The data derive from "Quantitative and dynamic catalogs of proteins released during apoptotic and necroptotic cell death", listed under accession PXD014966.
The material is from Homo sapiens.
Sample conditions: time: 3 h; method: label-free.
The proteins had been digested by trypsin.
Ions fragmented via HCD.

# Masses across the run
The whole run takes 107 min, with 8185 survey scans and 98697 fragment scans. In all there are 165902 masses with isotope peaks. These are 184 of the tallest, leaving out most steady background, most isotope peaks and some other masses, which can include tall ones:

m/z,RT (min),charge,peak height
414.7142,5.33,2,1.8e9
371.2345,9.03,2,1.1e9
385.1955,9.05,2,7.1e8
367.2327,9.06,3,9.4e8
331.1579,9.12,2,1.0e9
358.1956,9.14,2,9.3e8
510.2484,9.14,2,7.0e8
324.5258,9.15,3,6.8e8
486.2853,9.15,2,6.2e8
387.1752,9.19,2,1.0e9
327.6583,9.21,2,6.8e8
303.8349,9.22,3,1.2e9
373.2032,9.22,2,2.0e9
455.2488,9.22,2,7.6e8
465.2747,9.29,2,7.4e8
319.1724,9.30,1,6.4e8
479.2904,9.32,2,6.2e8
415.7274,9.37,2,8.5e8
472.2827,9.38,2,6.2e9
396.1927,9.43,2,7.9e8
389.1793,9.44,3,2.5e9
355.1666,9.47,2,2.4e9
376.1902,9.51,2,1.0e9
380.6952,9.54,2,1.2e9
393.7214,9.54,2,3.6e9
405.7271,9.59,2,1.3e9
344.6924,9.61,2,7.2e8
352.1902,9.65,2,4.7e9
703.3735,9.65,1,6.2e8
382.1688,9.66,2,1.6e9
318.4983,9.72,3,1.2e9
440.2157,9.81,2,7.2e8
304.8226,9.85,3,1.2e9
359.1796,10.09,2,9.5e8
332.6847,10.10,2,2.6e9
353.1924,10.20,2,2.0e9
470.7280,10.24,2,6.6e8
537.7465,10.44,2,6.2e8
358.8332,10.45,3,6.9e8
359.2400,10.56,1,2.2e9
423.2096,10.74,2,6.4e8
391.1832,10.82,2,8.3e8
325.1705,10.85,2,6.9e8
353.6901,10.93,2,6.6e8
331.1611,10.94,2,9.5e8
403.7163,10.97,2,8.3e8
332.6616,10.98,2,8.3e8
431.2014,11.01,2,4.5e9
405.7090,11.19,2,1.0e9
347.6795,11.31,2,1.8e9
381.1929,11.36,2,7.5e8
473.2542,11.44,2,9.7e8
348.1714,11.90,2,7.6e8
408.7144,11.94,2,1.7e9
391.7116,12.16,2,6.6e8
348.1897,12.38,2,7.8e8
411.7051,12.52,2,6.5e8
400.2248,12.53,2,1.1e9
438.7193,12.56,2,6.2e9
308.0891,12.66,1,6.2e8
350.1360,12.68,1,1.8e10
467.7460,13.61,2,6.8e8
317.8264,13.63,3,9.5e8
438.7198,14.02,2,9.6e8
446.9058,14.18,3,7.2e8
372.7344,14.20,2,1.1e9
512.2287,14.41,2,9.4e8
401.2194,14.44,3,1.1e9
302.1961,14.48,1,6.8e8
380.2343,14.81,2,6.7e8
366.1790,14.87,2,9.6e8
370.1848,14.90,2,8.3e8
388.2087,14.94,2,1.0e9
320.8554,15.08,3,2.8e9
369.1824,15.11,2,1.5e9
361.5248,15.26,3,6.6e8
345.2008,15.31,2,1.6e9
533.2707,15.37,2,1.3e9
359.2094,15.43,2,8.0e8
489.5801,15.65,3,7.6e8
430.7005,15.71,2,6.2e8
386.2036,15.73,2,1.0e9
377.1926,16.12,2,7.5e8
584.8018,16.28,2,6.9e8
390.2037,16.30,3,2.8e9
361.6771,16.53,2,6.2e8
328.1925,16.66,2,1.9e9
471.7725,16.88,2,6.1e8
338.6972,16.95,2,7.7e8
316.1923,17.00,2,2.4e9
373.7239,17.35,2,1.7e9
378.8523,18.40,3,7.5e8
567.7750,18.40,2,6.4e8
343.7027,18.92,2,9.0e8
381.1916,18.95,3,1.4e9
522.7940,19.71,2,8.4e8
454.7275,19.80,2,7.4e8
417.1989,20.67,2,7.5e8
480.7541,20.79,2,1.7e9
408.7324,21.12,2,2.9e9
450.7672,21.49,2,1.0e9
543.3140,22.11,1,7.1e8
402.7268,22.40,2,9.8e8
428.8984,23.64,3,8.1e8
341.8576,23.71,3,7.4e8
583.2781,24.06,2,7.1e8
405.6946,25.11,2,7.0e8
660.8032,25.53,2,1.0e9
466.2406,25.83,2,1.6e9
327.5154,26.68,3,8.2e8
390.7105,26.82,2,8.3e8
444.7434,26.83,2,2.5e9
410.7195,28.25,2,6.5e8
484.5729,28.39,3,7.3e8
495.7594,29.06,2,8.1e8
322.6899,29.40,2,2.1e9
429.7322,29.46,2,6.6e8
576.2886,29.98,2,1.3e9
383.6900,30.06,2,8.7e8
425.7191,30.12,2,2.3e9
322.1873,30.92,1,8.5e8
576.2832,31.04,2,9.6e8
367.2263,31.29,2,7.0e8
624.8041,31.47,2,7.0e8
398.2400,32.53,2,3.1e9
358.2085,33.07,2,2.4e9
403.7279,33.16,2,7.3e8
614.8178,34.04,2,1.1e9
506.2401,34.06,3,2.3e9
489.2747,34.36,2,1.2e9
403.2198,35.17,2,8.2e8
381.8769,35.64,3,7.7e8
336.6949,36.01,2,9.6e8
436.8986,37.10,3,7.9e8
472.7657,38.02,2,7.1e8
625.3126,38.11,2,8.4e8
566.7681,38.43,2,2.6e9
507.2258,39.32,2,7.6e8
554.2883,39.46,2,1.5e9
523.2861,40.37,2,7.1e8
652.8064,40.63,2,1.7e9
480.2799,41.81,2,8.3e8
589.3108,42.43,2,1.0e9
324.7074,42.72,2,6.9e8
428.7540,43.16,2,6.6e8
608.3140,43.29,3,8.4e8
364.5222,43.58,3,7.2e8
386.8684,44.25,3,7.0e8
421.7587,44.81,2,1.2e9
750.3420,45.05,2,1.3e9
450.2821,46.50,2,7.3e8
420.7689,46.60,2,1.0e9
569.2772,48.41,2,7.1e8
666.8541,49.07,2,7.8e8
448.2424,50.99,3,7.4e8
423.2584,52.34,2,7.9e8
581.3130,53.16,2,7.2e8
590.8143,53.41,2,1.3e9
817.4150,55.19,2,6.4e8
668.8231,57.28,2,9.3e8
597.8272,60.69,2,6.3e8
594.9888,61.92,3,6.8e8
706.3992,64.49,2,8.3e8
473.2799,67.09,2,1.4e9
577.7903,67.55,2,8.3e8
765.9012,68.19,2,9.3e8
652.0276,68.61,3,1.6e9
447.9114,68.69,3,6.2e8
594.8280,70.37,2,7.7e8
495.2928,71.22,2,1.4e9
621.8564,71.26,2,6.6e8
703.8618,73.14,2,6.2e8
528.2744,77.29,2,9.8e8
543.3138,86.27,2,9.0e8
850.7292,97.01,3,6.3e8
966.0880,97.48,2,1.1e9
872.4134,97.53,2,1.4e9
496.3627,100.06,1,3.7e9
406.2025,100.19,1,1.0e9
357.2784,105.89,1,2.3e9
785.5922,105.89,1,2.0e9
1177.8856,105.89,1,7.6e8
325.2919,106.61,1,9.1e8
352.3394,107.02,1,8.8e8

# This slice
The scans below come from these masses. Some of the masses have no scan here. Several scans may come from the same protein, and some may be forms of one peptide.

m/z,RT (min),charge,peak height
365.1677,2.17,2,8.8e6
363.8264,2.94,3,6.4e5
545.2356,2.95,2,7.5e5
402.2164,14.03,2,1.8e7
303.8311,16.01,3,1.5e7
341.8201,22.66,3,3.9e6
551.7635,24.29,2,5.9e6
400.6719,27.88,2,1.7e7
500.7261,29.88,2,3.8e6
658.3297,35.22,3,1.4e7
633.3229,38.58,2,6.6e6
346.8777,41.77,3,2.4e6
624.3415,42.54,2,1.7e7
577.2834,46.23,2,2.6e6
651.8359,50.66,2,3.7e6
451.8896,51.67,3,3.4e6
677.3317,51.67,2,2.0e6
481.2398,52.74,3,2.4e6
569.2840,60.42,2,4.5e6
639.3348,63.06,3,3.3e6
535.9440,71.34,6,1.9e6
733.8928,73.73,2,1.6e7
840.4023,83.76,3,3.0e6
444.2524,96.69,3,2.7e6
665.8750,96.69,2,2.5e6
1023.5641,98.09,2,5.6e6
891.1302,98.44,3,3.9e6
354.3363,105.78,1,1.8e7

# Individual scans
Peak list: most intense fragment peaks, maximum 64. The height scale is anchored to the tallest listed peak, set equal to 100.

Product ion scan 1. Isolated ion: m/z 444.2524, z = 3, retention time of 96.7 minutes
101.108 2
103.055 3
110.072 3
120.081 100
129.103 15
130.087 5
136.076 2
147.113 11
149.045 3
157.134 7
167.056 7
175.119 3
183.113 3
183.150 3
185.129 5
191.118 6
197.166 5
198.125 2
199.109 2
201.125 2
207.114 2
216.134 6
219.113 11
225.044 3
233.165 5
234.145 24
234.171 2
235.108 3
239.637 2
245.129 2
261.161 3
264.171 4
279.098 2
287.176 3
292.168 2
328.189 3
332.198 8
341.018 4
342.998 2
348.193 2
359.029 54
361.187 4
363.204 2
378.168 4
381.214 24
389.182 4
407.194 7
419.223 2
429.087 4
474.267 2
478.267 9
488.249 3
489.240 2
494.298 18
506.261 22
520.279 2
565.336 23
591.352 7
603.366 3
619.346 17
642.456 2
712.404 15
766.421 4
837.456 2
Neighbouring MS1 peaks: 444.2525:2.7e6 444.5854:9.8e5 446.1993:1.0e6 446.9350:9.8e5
Potential peptides:
1. KYDVLFALFSK (prob. 99%)
Protein: Retinoblastoma-associated protein (RB1, P06400)
Peaks accounted for: {"101.108": "a1", "120.081": "immonium F", "129.103": "y1-H2O", "130.087": "y1-NH3", "136.076": "immonium Y", "147.113": "y1", "157.134": "int. AL-CO", "185.129": "int. AL", "191.118": "int. FA-CO", "207.114": "int. FS-CO", "216.134": "y2-H2O", "219.113": "int. FA", "233.165": "int. LF-CO", "234.145": "y2", "234.171": "int. LF-CO isotope", "235.108": "int. FS", "261.161": "int. LF", "264.171": "a2", "279.098": "int. YD", "292.168": "b2", "328.189": "int. DVL", "332.198": "int. LFA", "348.193": "y6-NH3²⁺", "363.204": "y3-H2O", "378.168": "int. YDV", "381.214": "y3", "389.182": "b3-H2O", "407.194": "b3", "478.267": "a4", "488.249": "b4-H2O", "489.240": "b4-NH3", "494.298": "y4", "506.261": "b4", "565.336": "y5", "591.352": "a5", "619.346": "b5", "712.404": "y6", "766.421": "b6", "837.456": "b7"}

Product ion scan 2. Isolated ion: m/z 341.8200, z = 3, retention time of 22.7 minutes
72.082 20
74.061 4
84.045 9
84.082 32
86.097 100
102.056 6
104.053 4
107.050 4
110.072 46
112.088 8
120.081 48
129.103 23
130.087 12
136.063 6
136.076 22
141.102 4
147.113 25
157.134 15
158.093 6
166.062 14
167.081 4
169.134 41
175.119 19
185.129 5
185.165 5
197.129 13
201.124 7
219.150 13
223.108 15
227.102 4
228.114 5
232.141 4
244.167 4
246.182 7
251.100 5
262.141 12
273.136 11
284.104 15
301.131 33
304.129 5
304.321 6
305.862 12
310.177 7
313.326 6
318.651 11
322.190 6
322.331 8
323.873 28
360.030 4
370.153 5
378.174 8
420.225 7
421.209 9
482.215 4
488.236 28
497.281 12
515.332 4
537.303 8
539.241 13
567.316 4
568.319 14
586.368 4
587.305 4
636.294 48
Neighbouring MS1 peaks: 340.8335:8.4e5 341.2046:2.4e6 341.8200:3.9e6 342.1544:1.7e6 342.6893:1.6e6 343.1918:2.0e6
Potential peptides:
1. SYHPGC[Carbamidomethyl]FR (prob. 99%)
Protein: LIM domain-containing protein 1 (LIMD1, Q9UGP4) (or a close relative)
Peaks accounted for: {"110.072": "immonium H", "112.088": "immonium R-NH3", "120.081": "immonium F", "136.076": "immonium Y", "158.093": "y1-NH3", "175.119": "y1", "223.108": "a2", "251.100": "b2", "318.651": "y5²⁺", "322.190": "y2", "370.153": "b3-H2O", "482.215": "y3", "539.241": "y4", "636.294": "y5"}

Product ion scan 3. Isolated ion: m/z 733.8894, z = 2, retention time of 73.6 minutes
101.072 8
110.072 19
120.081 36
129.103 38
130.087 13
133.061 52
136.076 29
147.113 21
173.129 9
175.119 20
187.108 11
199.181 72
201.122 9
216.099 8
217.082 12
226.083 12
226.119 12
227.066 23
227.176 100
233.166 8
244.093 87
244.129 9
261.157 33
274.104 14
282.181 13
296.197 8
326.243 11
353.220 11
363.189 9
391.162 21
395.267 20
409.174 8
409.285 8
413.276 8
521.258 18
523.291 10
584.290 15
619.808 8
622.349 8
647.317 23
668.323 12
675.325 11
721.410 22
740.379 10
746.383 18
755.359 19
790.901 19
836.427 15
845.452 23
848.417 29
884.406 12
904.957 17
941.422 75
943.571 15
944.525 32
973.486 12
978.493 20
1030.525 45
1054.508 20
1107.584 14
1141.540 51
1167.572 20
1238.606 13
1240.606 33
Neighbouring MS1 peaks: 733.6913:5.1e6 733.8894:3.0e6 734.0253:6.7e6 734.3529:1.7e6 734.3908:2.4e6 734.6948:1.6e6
Potential peptides:
1. ILVSIGESFGTSEK (prob. 99%)
Protein: Retinoblastoma-associated protein (RB1, P06400)
Peaks accounted for: {"120.081": "immonium F", "129.103": "y1-H2O", "130.087": "y1-NH3", "147.113": "y1", "199.181": "a2", "227.176": "b2", "274.104": "int. GES", "326.243": "b3", "363.189": "y3", "395.267": "b4-H2O", "413.276": "b4", "521.258": "y5", "668.323": "y6", "755.359": "y7", "884.406": "y8", "941.422": "y9", "1054.508": "y10", "1141.540": "y11", "1240.606": "y12"}
Looks chimeric with: DQFLDTLQAHGHDVNSFVR (3+), giving y1 175.119, b2 244.093, b3 391.162, y7 836.427, y8 973.486, y10 1167.572, y11 1238.606

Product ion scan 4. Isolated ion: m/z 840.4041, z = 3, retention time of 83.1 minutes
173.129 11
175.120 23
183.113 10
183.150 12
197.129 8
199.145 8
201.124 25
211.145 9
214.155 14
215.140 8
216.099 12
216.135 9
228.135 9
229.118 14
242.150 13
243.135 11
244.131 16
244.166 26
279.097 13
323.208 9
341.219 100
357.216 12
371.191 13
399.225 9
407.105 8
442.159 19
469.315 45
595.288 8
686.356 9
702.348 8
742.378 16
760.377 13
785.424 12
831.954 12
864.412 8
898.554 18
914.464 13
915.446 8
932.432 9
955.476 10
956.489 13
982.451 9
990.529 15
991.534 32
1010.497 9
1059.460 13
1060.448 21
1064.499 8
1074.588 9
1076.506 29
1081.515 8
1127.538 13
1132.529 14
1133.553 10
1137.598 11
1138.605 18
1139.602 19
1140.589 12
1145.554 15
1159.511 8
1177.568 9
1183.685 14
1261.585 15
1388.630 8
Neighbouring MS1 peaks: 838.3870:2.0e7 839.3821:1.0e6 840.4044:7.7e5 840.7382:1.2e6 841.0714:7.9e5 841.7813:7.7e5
Potential peptides: unidentified

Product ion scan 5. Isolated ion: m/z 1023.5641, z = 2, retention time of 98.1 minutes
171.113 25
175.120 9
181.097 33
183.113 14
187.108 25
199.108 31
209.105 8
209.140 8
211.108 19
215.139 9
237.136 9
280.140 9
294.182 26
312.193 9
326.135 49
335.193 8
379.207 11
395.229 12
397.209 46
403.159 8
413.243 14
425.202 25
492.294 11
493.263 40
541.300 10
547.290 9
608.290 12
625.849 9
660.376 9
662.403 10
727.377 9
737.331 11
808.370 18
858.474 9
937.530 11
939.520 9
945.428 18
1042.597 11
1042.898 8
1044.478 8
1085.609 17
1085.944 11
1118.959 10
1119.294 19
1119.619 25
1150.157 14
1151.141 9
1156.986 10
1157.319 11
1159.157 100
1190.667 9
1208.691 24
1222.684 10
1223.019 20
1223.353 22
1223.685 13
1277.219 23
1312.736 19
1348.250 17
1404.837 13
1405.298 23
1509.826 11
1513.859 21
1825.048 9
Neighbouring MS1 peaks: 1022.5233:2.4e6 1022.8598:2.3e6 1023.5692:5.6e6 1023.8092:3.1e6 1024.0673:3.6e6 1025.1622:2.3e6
Potential peptides: unidentified

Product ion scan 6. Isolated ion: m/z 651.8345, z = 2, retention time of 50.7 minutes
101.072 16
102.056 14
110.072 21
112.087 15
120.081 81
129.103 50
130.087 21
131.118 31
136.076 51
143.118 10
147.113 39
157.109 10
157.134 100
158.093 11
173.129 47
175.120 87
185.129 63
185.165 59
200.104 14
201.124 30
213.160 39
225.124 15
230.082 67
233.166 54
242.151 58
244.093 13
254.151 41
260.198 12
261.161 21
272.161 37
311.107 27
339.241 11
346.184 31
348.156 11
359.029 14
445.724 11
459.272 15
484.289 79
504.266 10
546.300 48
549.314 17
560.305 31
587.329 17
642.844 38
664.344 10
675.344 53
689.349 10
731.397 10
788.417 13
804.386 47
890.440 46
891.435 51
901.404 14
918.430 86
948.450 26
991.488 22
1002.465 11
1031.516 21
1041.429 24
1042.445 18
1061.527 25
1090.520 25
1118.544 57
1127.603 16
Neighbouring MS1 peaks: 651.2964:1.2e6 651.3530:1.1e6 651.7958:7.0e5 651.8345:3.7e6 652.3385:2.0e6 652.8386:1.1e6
Potential peptides:
1. ALSLNEESLGNR (prob. 99%)
Protein: Eukaryotic translation initiation factor 4B (EIF4B, P23588)
Peaks accounted for: {"102.056": "immonium E", "112.087": "immonium R-NH3", "157.109": "y1-H2O", "157.134": "a2", "158.093": "y1-NH3", "175.120": "y1", "185.129": "b2", "254.151": "b3-H2O", "272.161": "b3", "346.184": "y3", "459.272": "y4", "546.300": "y5", "675.344": "y6", "804.386": "y7", "901.404": "y8-NH3", "918.430": "y8", "1031.516": "y9", "1118.544": "y10"}

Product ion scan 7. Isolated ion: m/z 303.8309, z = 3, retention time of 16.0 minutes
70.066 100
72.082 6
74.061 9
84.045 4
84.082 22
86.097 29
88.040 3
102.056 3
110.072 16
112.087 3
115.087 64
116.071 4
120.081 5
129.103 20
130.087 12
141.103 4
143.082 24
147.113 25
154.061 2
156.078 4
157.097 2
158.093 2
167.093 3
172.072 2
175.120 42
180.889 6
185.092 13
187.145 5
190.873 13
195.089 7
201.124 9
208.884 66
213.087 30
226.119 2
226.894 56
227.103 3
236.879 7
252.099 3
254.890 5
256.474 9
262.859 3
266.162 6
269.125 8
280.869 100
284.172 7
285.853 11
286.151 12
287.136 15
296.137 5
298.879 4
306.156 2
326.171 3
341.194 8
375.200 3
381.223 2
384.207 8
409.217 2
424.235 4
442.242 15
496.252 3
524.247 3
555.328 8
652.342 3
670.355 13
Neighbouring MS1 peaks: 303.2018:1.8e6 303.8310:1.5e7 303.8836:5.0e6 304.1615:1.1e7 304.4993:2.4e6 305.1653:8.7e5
Potential peptides:
1. AAPDITGHK (prob. 99%)
Protein: Neuroplastin (NPTN, Q9Y639)
Peaks accounted for: {"70.066": "immonium P", "74.061": "y1²⁺", "84.082": "immonium K-NH3", "86.097": "immonium L/I", "88.040": "immonium D", "110.072": "immonium H", "115.087": "a2", "129.103": "y1-H2O", "130.087": "y1-NH3", "143.082": "b2", "147.113": "y1", "256.474": "y7³⁺", "266.162": "y2-H2O", "284.172": "y2", "296.137": "int. TGH", "326.171": "int. PDI", "341.194": "y3", "375.200": "y7-H2O²⁺", "384.207": "y7²⁺", "409.217": "int. ITGH", "424.235": "y4-H2O", "442.242": "y4", "555.328": "y5", "652.342": "y6-H2O", "670.355": "y6"}

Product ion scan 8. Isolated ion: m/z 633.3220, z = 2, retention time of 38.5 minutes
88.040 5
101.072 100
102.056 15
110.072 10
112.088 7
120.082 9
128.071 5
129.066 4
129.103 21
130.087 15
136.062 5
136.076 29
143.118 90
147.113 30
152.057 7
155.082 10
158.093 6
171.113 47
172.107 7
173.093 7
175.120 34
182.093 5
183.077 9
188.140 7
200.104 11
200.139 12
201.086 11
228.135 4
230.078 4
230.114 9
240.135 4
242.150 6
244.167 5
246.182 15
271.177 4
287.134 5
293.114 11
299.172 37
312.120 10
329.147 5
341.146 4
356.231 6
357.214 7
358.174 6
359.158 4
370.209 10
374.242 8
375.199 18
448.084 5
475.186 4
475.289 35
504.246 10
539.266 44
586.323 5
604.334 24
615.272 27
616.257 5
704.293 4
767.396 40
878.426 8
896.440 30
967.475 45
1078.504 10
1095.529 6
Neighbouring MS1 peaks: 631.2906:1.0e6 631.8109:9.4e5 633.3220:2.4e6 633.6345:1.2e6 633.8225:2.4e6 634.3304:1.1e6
Potential peptides:
1. GLQAEYETQVK (prob. 99%)
Protein: Rho GTPase-activating protein 4 (ARHGAP4, P98171)
Peaks accounted for: {"101.072": "immonium Q", "102.056": "immonium E", "129.103": "y1-H2O", "130.087": "y1-NH3", "136.076": "immonium Y", "143.118": "a2", "147.113": "y1", "171.113": "b2", "172.107": "int. QA-CO", "173.093": "int. AE-CO", "183.077": "int. AE-H2O", "200.104": "int. QA", "200.139": "int. QV-CO", "201.086": "int. AE", "228.135": "int. QV", "230.114": "int. TQ", "242.150": "int. LQ", "246.182": "y2", "271.177": "a3", "293.114": "int. EY", "299.172": "b3", "329.147": "int. QAE", "341.146": "int. ETQ-H2O", "356.231": "y3-H2O", "357.214": "y3-NH3", "359.158": "int. ETQ", "370.209": "b4", "374.242": "y3", "375.199": "y6-H2O²⁺", "475.289": "y4", "539.266": "y9-H2O²⁺", "586.323": "y5-H2O", "604.334": "y5", "767.396": "y6", "878.426": "y7-H2O", "896.440": "y7", "967.475": "y8", "1078.504": "y9-NH3", "1095.529": "y9"}

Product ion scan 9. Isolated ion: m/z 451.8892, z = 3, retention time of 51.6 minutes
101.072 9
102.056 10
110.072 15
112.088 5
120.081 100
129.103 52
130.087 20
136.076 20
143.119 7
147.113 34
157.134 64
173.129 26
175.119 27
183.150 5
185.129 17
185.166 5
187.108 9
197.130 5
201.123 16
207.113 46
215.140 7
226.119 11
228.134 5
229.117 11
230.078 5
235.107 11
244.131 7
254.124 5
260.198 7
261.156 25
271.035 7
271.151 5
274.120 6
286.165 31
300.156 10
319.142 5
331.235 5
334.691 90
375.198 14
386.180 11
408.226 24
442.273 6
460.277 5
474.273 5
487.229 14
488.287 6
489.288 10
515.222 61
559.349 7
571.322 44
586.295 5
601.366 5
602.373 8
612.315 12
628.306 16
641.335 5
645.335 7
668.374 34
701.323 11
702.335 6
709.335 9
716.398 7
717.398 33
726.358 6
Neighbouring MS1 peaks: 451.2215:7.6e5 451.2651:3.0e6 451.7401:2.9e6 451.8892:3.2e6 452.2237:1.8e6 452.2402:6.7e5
Potential peptides:
1. NRDELNGFFNK (prob. 99%)
Protein: Thromboxane-A synthase (TBXAS1, P24557)
Peaks accounted for: {"102.056": "immonium E", "112.088": "immonium R-NH3", "120.081": "immonium F", "129.103": "y1-H2O", "130.087": "y1-NH3", "147.113": "y1", "244.131": "y2-NH3", "254.124": "b2-NH3", "261.156": "y2", "271.151": "b2", "319.142": "int. NGF", "386.180": "b3", "408.226": "y3", "487.229": "a4", "515.222": "b4", "612.315": "y5", "628.306": "b5", "709.335": "y6-NH3", "726.358": "y6"}
Looks chimeric with: ALDLLNNK (2+), giving b2 185.129, b3 300.156, y3 375.198, y4 488.287, y5 601.366, y6 716.398

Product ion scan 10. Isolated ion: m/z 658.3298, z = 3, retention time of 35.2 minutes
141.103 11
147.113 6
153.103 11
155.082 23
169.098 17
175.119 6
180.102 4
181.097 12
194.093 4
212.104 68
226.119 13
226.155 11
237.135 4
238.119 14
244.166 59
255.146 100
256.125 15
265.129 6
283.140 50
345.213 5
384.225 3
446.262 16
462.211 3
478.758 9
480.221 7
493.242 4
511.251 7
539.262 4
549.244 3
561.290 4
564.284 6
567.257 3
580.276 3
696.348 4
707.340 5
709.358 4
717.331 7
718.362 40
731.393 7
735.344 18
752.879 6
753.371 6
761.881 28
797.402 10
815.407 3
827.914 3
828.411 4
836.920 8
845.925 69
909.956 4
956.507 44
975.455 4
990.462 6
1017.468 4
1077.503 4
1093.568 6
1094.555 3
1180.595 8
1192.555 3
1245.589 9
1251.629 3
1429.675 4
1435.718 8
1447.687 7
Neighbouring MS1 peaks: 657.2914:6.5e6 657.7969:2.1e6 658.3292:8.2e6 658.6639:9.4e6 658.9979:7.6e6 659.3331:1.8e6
Potential peptides:
1. GPGAPASPSASHPQGLDTTPK (prob. 99%)
Protein: Rho GTPase-activating protein 4 (ARHGAP4, P98171)
Peaks accounted for: {"141.103": "int. AP-CO", "147.113": "y1", "155.082": "b2", "169.098": "int. AP", "194.093": "b3-H2O", "212.104": "b3", "226.119": "int. PQ", "226.155": "y2-H2O", "244.166": "y2", "255.146": "a4", "265.129": "b4-H2O", "283.140": "b4", "345.213": "y3", "446.262": "y4", "478.758": "y9²⁺", "480.221": "int. PSASH", "511.251": "int. PQGLD", "561.290": "y5", "709.358": "y14-H2O²⁺", "718.362": "y14²⁺", "731.393": "y7", "752.879": "y15-H2O²⁺", "753.371": "y15-NH3²⁺", "761.881": "y15²⁺", "797.402": "y16²⁺", "836.920": "y17-H2O²⁺", "845.925": "y17²⁺", "909.956": "y19²⁺", "956.507": "y9", "1017.468": "b12", "1093.568": "y10", "1180.595": "y11", "1251.629": "y12", "1435.718": "y14"}

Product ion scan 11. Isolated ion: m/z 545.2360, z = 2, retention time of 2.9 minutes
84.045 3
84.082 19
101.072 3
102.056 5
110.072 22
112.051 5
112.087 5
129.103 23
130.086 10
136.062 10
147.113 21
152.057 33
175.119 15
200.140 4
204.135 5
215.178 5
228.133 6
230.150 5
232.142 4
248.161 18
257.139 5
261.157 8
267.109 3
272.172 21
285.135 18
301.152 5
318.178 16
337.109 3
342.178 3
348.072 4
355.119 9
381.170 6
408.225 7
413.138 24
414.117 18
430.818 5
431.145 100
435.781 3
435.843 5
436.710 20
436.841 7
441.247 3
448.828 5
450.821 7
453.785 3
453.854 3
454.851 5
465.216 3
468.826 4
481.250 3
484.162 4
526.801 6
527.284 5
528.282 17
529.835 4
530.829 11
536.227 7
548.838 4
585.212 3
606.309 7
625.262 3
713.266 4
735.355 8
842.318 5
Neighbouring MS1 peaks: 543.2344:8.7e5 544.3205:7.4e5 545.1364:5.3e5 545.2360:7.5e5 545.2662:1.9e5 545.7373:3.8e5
Potential peptides:
1. C[Carbamidomethyl]GHETQETK (prob. 99%)
Protein: Zinc finger protein 330 (ZNF330, Q9Y3S2)
Peaks accounted for: {"84.045": "immonium E-H2O", "84.082": "immonium K-NH3", "101.072": "immonium Q", "102.056": "immonium E", "110.072": "immonium H", "129.103": "y1-H2O", "130.086": "y1-NH3", "147.113": "y1", "230.150": "y2-H2O", "248.161": "y2", "337.109": "b3-H2O", "355.119": "b3", "436.710": "y7²⁺", "465.216": "y8²⁺", "484.162": "b4", "536.227": "parent-H2O²⁺", "585.212": "b5", "606.309": "y5", "713.266": "b6", "735.355": "y6", "842.318": "b7"}

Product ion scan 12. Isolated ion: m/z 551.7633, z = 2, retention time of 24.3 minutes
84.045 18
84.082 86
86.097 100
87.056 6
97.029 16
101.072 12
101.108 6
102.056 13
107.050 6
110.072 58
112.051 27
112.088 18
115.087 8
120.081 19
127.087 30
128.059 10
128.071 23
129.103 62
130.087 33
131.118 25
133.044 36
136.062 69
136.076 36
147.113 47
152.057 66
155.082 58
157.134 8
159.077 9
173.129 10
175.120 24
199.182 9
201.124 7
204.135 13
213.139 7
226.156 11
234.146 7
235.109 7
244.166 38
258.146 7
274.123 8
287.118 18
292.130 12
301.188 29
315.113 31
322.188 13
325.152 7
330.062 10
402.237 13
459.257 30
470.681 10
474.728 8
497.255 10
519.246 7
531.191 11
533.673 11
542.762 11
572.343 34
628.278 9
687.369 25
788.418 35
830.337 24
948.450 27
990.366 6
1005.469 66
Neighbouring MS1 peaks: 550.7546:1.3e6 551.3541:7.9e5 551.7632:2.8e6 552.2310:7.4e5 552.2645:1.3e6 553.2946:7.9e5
Potential peptides:
1. PGC[Carbamidomethyl]TDLGTGPK (prob. 99%)
Protein: LIM domain-containing protein 1 (LIMD1, Q9UGP4)
Peaks accounted for: {"84.082": "immonium K-NH3", "86.097": "immonium L/I", "101.108": "immonium K", "127.087": "a2", "129.103": "y1-H2O", "130.087": "y1-NH3", "133.044": "immonium C(cam)", "147.113": "y1", "155.082": "b2", "159.077": "int. GT", "226.156": "y2-H2O", "244.166": "y2", "287.118": "a3", "301.188": "y3", "315.113": "b3", "402.237": "y4", "459.257": "y5", "474.728": "y9²⁺", "531.191": "b5", "542.762": "parent-H2O²⁺", "572.343": "y6", "687.369": "y7", "788.418": "y8", "948.450": "y9", "1005.469": "y10"}

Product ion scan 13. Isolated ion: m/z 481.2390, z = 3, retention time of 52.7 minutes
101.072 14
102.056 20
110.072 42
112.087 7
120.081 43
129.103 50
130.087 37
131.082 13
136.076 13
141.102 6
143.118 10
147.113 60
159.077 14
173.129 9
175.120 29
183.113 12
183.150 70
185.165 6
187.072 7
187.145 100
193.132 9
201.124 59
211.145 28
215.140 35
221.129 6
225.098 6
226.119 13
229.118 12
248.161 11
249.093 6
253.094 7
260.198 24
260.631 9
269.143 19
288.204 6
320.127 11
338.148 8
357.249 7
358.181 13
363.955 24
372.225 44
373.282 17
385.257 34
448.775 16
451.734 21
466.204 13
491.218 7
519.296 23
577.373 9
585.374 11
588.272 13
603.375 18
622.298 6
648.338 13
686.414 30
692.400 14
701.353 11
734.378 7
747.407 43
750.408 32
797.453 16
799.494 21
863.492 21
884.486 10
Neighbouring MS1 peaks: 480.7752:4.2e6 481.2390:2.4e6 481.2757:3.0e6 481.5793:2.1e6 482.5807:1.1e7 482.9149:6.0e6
Potential peptides:
1. ASFDHSPDSLPLR (prob. 99%)
Protein: Lysine-specific histone demethylase 2 (KDM1B, Q8NB78)
Peaks accounted for: {"110.072": "immonium H", "112.087": "immonium R-NH3", "120.081": "immonium F", "131.082": "a2", "159.077": "b2", "175.120": "y1", "193.132": "y3²⁺", "288.204": "y2", "385.257": "y3", "585.374": "y5", "797.453": "y7", "884.486": "y8"}

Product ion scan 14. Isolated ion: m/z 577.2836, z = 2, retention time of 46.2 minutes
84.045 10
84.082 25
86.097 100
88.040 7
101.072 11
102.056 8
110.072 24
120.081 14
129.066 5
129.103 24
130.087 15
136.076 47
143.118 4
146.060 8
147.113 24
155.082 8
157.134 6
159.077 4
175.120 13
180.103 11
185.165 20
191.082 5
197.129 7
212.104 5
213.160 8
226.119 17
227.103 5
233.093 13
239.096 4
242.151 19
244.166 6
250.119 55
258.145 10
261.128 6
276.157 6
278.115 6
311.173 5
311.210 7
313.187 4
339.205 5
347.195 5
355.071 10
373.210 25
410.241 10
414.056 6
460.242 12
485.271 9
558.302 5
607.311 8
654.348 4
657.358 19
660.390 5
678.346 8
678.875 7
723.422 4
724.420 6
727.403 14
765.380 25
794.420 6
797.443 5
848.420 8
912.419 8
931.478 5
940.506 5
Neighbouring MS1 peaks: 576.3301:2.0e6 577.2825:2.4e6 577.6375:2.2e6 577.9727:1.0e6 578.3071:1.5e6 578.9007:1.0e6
Potential peptides:
1. GALM[Oxidation]SAFSPEK (prob. 99%)
Protein: Thromboxane-A synthase (TBXAS1, P24557)
Peaks accounted for: {"84.045": "immonium E-H2O", "84.082": "immonium K-NH3", "86.097": "immonium L/I", "101.072": "a2", "102.056": "immonium E", "120.081": "immonium F", "129.066": "b2", "129.103": "y1-H2O", "130.087": "y1-NH3", "147.113": "y1", "242.151": "b3", "258.145": "y2-H2O", "276.157": "y2", "373.210": "y3", "460.242": "y4", "607.311": "y5", "678.346": "y6", "765.380": "y7", "848.420": "y8-CH4SO", "912.419": "y8"}

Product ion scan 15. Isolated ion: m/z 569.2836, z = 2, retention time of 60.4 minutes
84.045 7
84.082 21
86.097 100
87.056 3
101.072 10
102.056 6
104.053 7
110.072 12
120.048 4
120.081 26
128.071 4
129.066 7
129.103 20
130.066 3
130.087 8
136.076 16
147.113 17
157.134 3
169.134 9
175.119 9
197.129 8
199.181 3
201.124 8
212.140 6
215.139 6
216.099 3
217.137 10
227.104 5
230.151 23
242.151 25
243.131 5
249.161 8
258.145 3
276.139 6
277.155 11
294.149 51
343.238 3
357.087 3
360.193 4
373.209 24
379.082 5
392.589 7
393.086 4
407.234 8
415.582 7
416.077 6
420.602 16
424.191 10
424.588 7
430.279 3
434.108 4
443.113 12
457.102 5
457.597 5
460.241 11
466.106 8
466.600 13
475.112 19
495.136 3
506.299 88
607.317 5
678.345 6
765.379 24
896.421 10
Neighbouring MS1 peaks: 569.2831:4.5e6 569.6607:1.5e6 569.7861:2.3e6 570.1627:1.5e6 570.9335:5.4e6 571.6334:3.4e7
Relative to scan 14, the neutral mass is about 16.00 Da lighter. Recurring here: that scan's b2, b3, y1, y3, y4, y6 and y7. Moved by the same mass: that scan's y8 to 896.421.
Potential peptides:
1. GALMSAFSPEK (prob. 99%)
Protein: Thromboxane-A synthase (TBXAS1, P24557)
Peaks accounted for: {"84.045": "immonium E-H2O", "84.082": "immonium K-NH3", "86.097": "immonium L/I", "101.072": "a2", "102.056": "immonium E", "104.053": "immonium M", "120.081": "immonium F", "129.066": "b2", "129.103": "y1-H2O", "130.087": "y1-NH3", "147.113": "y1", "242.151": "b3", "258.145": "y2-H2O", "373.209": "y3", "460.241": "y4", "678.345": "y6", "765.379": "y7", "896.421": "y8"}

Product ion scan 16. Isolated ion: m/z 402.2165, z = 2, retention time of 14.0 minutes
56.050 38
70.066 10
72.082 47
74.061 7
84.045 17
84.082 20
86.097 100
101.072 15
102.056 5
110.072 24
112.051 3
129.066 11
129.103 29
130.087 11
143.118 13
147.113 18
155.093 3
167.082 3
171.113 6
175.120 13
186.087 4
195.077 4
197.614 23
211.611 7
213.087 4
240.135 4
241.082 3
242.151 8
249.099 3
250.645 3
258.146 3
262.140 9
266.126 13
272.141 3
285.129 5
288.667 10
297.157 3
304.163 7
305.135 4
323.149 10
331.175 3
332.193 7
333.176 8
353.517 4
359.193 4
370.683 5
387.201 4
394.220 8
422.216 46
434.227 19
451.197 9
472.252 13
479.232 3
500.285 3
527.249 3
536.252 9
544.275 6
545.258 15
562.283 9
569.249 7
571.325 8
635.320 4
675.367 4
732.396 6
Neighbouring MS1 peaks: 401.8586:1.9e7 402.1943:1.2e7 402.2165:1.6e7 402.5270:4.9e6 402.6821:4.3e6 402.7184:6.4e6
Potential peptides:
1. AGLQTADK (prob. 99%)
Protein: Arf-GAP domain and FG repeat-containing protein 1 (AGFG1, P52594)
Peaks accounted for: {"74.061": "immonium T", "84.045": "immonium Q-NH3", "84.082": "immonium K-NH3", "86.097": "immonium L/I", "101.072": "a2", "129.066": "b2", "129.103": "y1-H2O", "130.087": "y1-NH3", "147.113": "y1", "242.151": "b3", "262.140": "y2", "333.176": "y3", "434.227": "y4", "544.275": "y5-H2O", "545.258": "y5-NH3", "562.283": "y5", "675.367": "y6", "732.396": "y7"}

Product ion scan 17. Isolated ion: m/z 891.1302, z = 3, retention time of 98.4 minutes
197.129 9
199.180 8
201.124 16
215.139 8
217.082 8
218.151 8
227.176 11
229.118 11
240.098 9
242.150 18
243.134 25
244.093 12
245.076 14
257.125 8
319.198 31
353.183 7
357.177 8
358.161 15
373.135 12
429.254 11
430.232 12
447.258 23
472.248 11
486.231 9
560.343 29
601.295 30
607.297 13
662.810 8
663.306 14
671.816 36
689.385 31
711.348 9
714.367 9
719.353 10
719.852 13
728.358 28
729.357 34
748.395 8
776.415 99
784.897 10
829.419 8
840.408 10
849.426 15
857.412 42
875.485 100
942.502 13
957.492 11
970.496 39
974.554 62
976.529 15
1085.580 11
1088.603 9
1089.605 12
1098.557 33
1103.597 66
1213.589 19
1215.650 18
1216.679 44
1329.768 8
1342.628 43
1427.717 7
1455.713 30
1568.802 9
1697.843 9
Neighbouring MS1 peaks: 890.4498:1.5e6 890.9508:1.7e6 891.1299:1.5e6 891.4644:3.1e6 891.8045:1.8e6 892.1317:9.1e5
Potential peptides:
1. SRDLEQQLQDELLEVVSELQTAK (prob. 99%)
Protein: Rho GTPase-activating protein 4 (ARHGAP4, P98171)
Peaks accounted for: {"199.180": "int. LL-CO", "201.124": "y2-NH3", "215.139": "int. LE-CO", "217.082": "int. SE", "218.151": "y2", "227.176": "int. LL", "229.118": "int. DL", "242.150": "int. QL", "243.134": "int. LE", "244.093": "int. QD", "245.076": "int. DE", "257.125": "int. QQ", "319.198": "y3", "357.177": "int. LQD", "358.161": "int. DLE", "373.135": "int. QDE", "430.232": "y4-NH3", "447.258": "y4", "472.248": "b4", "560.343": "y5", "601.295": "b5", "607.297": "b10²⁺", "662.810": "b11-H2O²⁺", "663.306": "b11-NH3²⁺", "671.816": "b11²⁺", "689.385": "y6", "711.348": "b6-H2O", "719.353": "b12-H2O²⁺", "719.852": "b12-NH3²⁺", "728.358": "b12²⁺", "729.357": "b6", "776.415": "y7", "784.897": "b13²⁺", "829.419": "a7", "849.426": "b14²⁺", "857.412": "b7", "875.485": "y8", "942.502": "a8", "970.496": "b8", "974.554": "y9", "1085.580": "y10-H2O", "1098.557": "b9", "1103.597": "y10", "1213.589": "b10", "1216.679": "y11", "1329.768": "y12", "1342.628": "b11", "1427.717": "a12", "1455.713": "b12", "1568.802": "b13", "1697.843": "b14"}

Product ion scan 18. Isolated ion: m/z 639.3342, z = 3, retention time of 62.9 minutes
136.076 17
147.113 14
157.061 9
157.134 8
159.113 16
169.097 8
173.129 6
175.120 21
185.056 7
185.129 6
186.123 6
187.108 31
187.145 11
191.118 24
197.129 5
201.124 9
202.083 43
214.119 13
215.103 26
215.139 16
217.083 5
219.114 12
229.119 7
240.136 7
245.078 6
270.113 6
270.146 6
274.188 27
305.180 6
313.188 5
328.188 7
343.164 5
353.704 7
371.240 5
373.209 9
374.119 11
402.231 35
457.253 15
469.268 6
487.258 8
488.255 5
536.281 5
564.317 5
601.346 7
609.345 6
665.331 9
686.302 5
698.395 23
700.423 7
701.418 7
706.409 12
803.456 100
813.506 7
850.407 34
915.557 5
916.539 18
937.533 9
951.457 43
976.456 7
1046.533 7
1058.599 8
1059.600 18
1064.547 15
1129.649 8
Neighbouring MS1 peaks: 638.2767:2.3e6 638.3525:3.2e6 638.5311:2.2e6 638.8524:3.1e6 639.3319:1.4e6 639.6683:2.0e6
Potential peptides:
1. SNLDEEVNVIPPHTPVR (prob. 99%)
Protein: Retinoblastoma-associated protein (RB1, P06400)
Peaks accounted for: {"175.120": "y1", "185.056": "b2-NH3", "186.123": "y3²⁺", "202.083": "b2", "274.188": "y2", "305.180": "y5²⁺", "313.188": "int. VNV", "343.164": "int. NLD", "353.704": "y6²⁺", "371.240": "y3", "374.119": "int. DEE", "402.231": "y7²⁺", "609.345": "y5", "706.409": "y6", "803.456": "y7", "916.539": "y8", "1129.649": "y10"}

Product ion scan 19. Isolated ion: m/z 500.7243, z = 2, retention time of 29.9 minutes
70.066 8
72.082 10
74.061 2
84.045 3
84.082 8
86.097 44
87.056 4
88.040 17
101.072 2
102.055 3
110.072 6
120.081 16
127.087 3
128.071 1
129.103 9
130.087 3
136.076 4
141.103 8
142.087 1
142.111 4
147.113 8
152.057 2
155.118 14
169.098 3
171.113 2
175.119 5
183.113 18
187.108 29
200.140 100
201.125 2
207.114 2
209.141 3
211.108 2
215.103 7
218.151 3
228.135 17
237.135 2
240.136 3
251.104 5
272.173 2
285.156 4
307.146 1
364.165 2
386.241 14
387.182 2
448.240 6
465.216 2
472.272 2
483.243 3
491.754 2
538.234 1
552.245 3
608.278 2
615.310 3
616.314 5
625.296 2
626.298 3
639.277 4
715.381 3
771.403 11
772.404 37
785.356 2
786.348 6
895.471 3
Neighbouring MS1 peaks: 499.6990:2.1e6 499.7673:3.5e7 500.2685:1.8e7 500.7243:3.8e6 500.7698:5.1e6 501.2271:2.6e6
Potential peptides:
1. DVFSSTGC[Carbamidomethyl]K (prob. 98%)
Protein: Thromboxane-A synthase (TBXAS1, P24557)
Peaks accounted for: {"72.082": "immonium V", "74.061": "immonium T", "84.082": "immonium K-NH3", "88.040": "a1", "120.081": "immonium F", "129.103": "y1-H2O", "130.087": "y1-NH3", "147.113": "y1", "187.108": "a2", "215.103": "b2", "307.146": "y2", "364.165": "y3", "465.216": "y4", "552.245": "y5", "639.277": "y6", "786.348": "y7"}

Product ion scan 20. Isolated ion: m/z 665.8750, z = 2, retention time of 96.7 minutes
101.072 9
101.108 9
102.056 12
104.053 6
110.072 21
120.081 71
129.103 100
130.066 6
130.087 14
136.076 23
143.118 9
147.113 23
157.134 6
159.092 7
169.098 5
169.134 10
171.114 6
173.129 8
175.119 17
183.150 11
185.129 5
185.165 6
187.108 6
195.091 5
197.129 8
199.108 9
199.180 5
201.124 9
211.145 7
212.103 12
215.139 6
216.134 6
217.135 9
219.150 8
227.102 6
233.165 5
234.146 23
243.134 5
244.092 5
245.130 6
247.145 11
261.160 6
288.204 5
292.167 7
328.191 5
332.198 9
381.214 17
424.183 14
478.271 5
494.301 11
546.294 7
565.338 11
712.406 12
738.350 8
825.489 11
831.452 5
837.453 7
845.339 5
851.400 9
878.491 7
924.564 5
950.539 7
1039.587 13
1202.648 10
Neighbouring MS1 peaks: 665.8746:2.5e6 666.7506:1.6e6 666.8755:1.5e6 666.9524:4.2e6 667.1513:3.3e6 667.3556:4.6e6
Same neutral mass as scan 1, in a different charge state and at about the same time. The peaks in common include scan 1's b2, b7, y1, y2, y3, y4, y5 and y6.
Potential peptides:
1. KYDVLFALFSK (prob. 99%)
Protein: Retinoblastoma-associated protein (RB1, P06400)
Peaks accounted for: {"101.108": "a1", "120.081": "immonium F", "129.103": "y1-H2O", "130.087": "y1-NH3", "136.076": "immonium Y", "147.113": "y1", "216.134": "y2-H2O", "234.146": "y2", "292.167": "b2", "328.191": "int. DVL", "332.198": "int. LFA", "381.214": "y3", "494.301": "y4", "565.338": "y5", "712.406": "y6", "825.489": "y7", "837.453": "b7", "924.564": "y8", "950.539": "b8", "1039.587": "y9", "1202.648": "y10"}

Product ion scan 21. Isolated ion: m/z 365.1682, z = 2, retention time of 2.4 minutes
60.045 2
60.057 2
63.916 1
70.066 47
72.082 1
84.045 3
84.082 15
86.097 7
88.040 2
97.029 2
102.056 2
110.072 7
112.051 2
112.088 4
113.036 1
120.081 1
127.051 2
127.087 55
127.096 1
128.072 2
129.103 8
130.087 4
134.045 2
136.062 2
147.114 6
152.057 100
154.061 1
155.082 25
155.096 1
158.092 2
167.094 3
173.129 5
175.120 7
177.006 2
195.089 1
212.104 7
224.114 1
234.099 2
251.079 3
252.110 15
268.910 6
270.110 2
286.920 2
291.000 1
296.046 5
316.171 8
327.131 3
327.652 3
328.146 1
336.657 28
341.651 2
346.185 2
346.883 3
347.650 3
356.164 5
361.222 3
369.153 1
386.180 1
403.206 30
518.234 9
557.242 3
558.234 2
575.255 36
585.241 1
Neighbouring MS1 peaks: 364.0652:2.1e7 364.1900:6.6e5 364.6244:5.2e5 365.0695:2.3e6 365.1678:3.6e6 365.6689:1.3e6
Potential peptides:
1. GPGDGGNR (prob. 99%)
Protein: Eukaryotic translation initiation factor 4B (EIF4B, P23588)
Peaks accounted for: {"70.066": "immonium P", "88.040": "immonium D", "112.088": "immonium R-NH3", "127.087": "a2", "155.082": "b2", "158.092": "y1-NH3", "175.120": "y1", "212.104": "b3", "270.110": "int. PGD", "327.131": "b4", "327.652": "y7-H2O²⁺", "328.146": "y7-NH3²⁺", "336.657": "y7²⁺", "346.185": "y3", "356.164": "parent-H2O²⁺", "386.180": "y4-NH3", "403.206": "y4", "518.234": "y5", "557.242": "y6-H2O", "558.234": "y6-NH3", "575.255": "y6"}

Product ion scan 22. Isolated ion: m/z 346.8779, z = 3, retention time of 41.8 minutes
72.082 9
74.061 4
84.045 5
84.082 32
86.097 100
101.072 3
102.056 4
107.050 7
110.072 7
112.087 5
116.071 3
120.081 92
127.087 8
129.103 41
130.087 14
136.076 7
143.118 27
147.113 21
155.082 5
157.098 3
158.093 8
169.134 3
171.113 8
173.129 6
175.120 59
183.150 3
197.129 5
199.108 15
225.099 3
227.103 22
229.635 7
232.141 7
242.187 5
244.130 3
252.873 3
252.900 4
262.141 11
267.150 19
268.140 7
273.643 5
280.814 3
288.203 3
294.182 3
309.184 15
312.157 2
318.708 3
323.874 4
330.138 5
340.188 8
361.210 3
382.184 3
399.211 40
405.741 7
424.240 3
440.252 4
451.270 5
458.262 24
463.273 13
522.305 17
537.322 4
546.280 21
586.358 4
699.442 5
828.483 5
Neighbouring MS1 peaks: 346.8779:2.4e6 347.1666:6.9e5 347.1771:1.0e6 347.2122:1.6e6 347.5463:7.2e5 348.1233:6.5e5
Potential peptides:
1. LPELKPVDK (prob. 99%)
Protein: ATP-binding cassette sub-family F member 3 (ABCF3, Q9NUQ8)
Peaks accounted for: {"72.082": "immonium V", "74.061": "y1²⁺", "84.045": "immonium E-H2O", "84.082": "immonium K-NH3", "86.097": "immonium L/I", "102.056": "immonium E", "129.103": "y1-H2O", "130.087": "y1-NH3", "147.113": "y1", "183.150": "a2", "229.635": "y4²⁺", "244.130": "y2-H2O", "262.141": "y2", "309.184": "y8³⁺", "312.157": "int. PVD", "340.188": "b3", "361.210": "y3", "405.741": "y7-H2O²⁺", "440.252": "y4-H2O", "458.262": "y4", "463.273": "y8²⁺", "586.358": "y5", "699.442": "y6", "828.483": "y7"}

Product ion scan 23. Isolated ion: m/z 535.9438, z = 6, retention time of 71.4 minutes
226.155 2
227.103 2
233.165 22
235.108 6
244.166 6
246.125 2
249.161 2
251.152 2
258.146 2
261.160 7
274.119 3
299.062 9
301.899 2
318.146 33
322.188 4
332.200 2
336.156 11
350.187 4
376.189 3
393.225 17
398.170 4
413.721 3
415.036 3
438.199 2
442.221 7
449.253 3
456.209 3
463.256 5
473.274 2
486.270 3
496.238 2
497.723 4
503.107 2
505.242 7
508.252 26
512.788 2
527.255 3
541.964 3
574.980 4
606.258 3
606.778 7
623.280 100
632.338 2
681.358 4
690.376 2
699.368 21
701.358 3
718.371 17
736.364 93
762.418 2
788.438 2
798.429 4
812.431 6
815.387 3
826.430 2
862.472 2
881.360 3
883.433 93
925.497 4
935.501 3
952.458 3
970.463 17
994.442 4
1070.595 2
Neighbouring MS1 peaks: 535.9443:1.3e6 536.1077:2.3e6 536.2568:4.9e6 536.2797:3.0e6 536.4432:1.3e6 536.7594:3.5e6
Potential peptides:
1. AFLM[Oxidation]QHAPANDYLVTSHIHLHVPEGATPK (prob. 90%)
Protein: Lon protease homolog, mitochondrial (LONP1, P36776)
Peaks accounted for: {"226.155": "y2-H2O", "244.166": "y2", "332.200": "b3", "350.187": "y7²⁺", "473.274": "y5", "541.964": "y15³⁺", "574.980": "y16³⁺", "606.778": "b11²⁺", "681.358": "y7-H2O", "699.368": "y7", "798.429": "y8", "812.431": "y15²⁺", "815.387": "b7", "935.501": "y9"}
Looks chimeric with: TSFLDDAFR (2+), giving y2 322.188, b3 336.156, y3 393.225, y4 508.252, y5 623.280, y6 736.364, y7 883.433, y8 970.463

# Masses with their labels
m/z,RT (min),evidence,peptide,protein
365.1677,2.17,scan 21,GPGDGGNR,EIF4B
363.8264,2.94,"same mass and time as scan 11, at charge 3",C[Carbamidomethyl]GHETQETK,ZNF330
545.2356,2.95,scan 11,C[Carbamidomethyl]GHETQETK,ZNF330
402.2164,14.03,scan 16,AGLQTADK,AGFG1
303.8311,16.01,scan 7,AAPDITGHK,NPTN
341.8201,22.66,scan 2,SYHPGC[Carbamidomethyl]FR,LIMD1 (or a close relative)
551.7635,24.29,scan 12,PGC[Carbamidomethyl]TDLGTGPK,LIMD1
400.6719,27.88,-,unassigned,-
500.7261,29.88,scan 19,DVFSSTGC[Carbamidomethyl]K,TBXAS1
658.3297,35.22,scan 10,GPGAPASPSASHPQGLDTTPK,ARHGAP4
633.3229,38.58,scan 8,GLQAEYETQVK,ARHGAP4
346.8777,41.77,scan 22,LPELKPVDK,ABCF3
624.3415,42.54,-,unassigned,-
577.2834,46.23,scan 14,GALM[Oxidation]SAFSPEK,TBXAS1
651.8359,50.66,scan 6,ALSLNEESLGNR,EIF4B
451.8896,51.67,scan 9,NRDELNGFFNK,TBXAS1
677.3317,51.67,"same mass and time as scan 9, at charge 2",NRDELNGFFNK,TBXAS1
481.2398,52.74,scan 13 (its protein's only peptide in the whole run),ASFDHSPDSLPLR,KDM1B (rests on one peptide)
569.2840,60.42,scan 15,GALMSAFSPEK,TBXAS1
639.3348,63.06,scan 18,SNLDEEVNVIPPHTPVR,RB1
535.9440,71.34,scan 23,AFLM[Oxidation]QHAPANDYLVTSHIHLHVPEGATPK,LONP1
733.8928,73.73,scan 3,ILVSIGESFGTSEK,RB1
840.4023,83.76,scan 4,unassigned,-
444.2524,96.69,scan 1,KYDVLFALFSK,RB1
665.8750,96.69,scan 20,KYDVLFALFSK,RB1
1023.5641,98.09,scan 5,unassigned,-
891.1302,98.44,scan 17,SRDLEQQLQDELLEVVSELQTAK,ARHGAP4
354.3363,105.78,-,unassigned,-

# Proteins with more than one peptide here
- Scans 1, 3, 18 and 20: 3 peptides of Retinoblastoma-associated protein (RB1, P06400). These scans cover residues 154-164, 360-376 and 831-844 of its 928 residues.
- Scans 2 and 12: 2 peptides of LIM domain-containing protein 1 (LIMD1, Q9UGP4). These scans cover residues 372-382 and 555-562 of its 676 residues. 1 of the peptides could also come from a close relative.
- Scans 6 and 21: 2 peptides of Eukaryotic translation initiation factor 4B (EIF4B, P23588). These scans cover residues 153-164 and 546-553 of its 611 residues.
- Scans 8, 10 and 17: 3 peptides of Rho GTPase-activating protein 4 (ARHGAP4, P98171). These scans cover residues 12-22, 146-168 and 924-944 of its 946 residues.
- Scans 9, 14, 15 and 19: 3 peptides of Thromboxane-A synthase (TBXAS1, P24557). These scans cover residues 137-147, 247-257 and 302-310 of its 533 residues.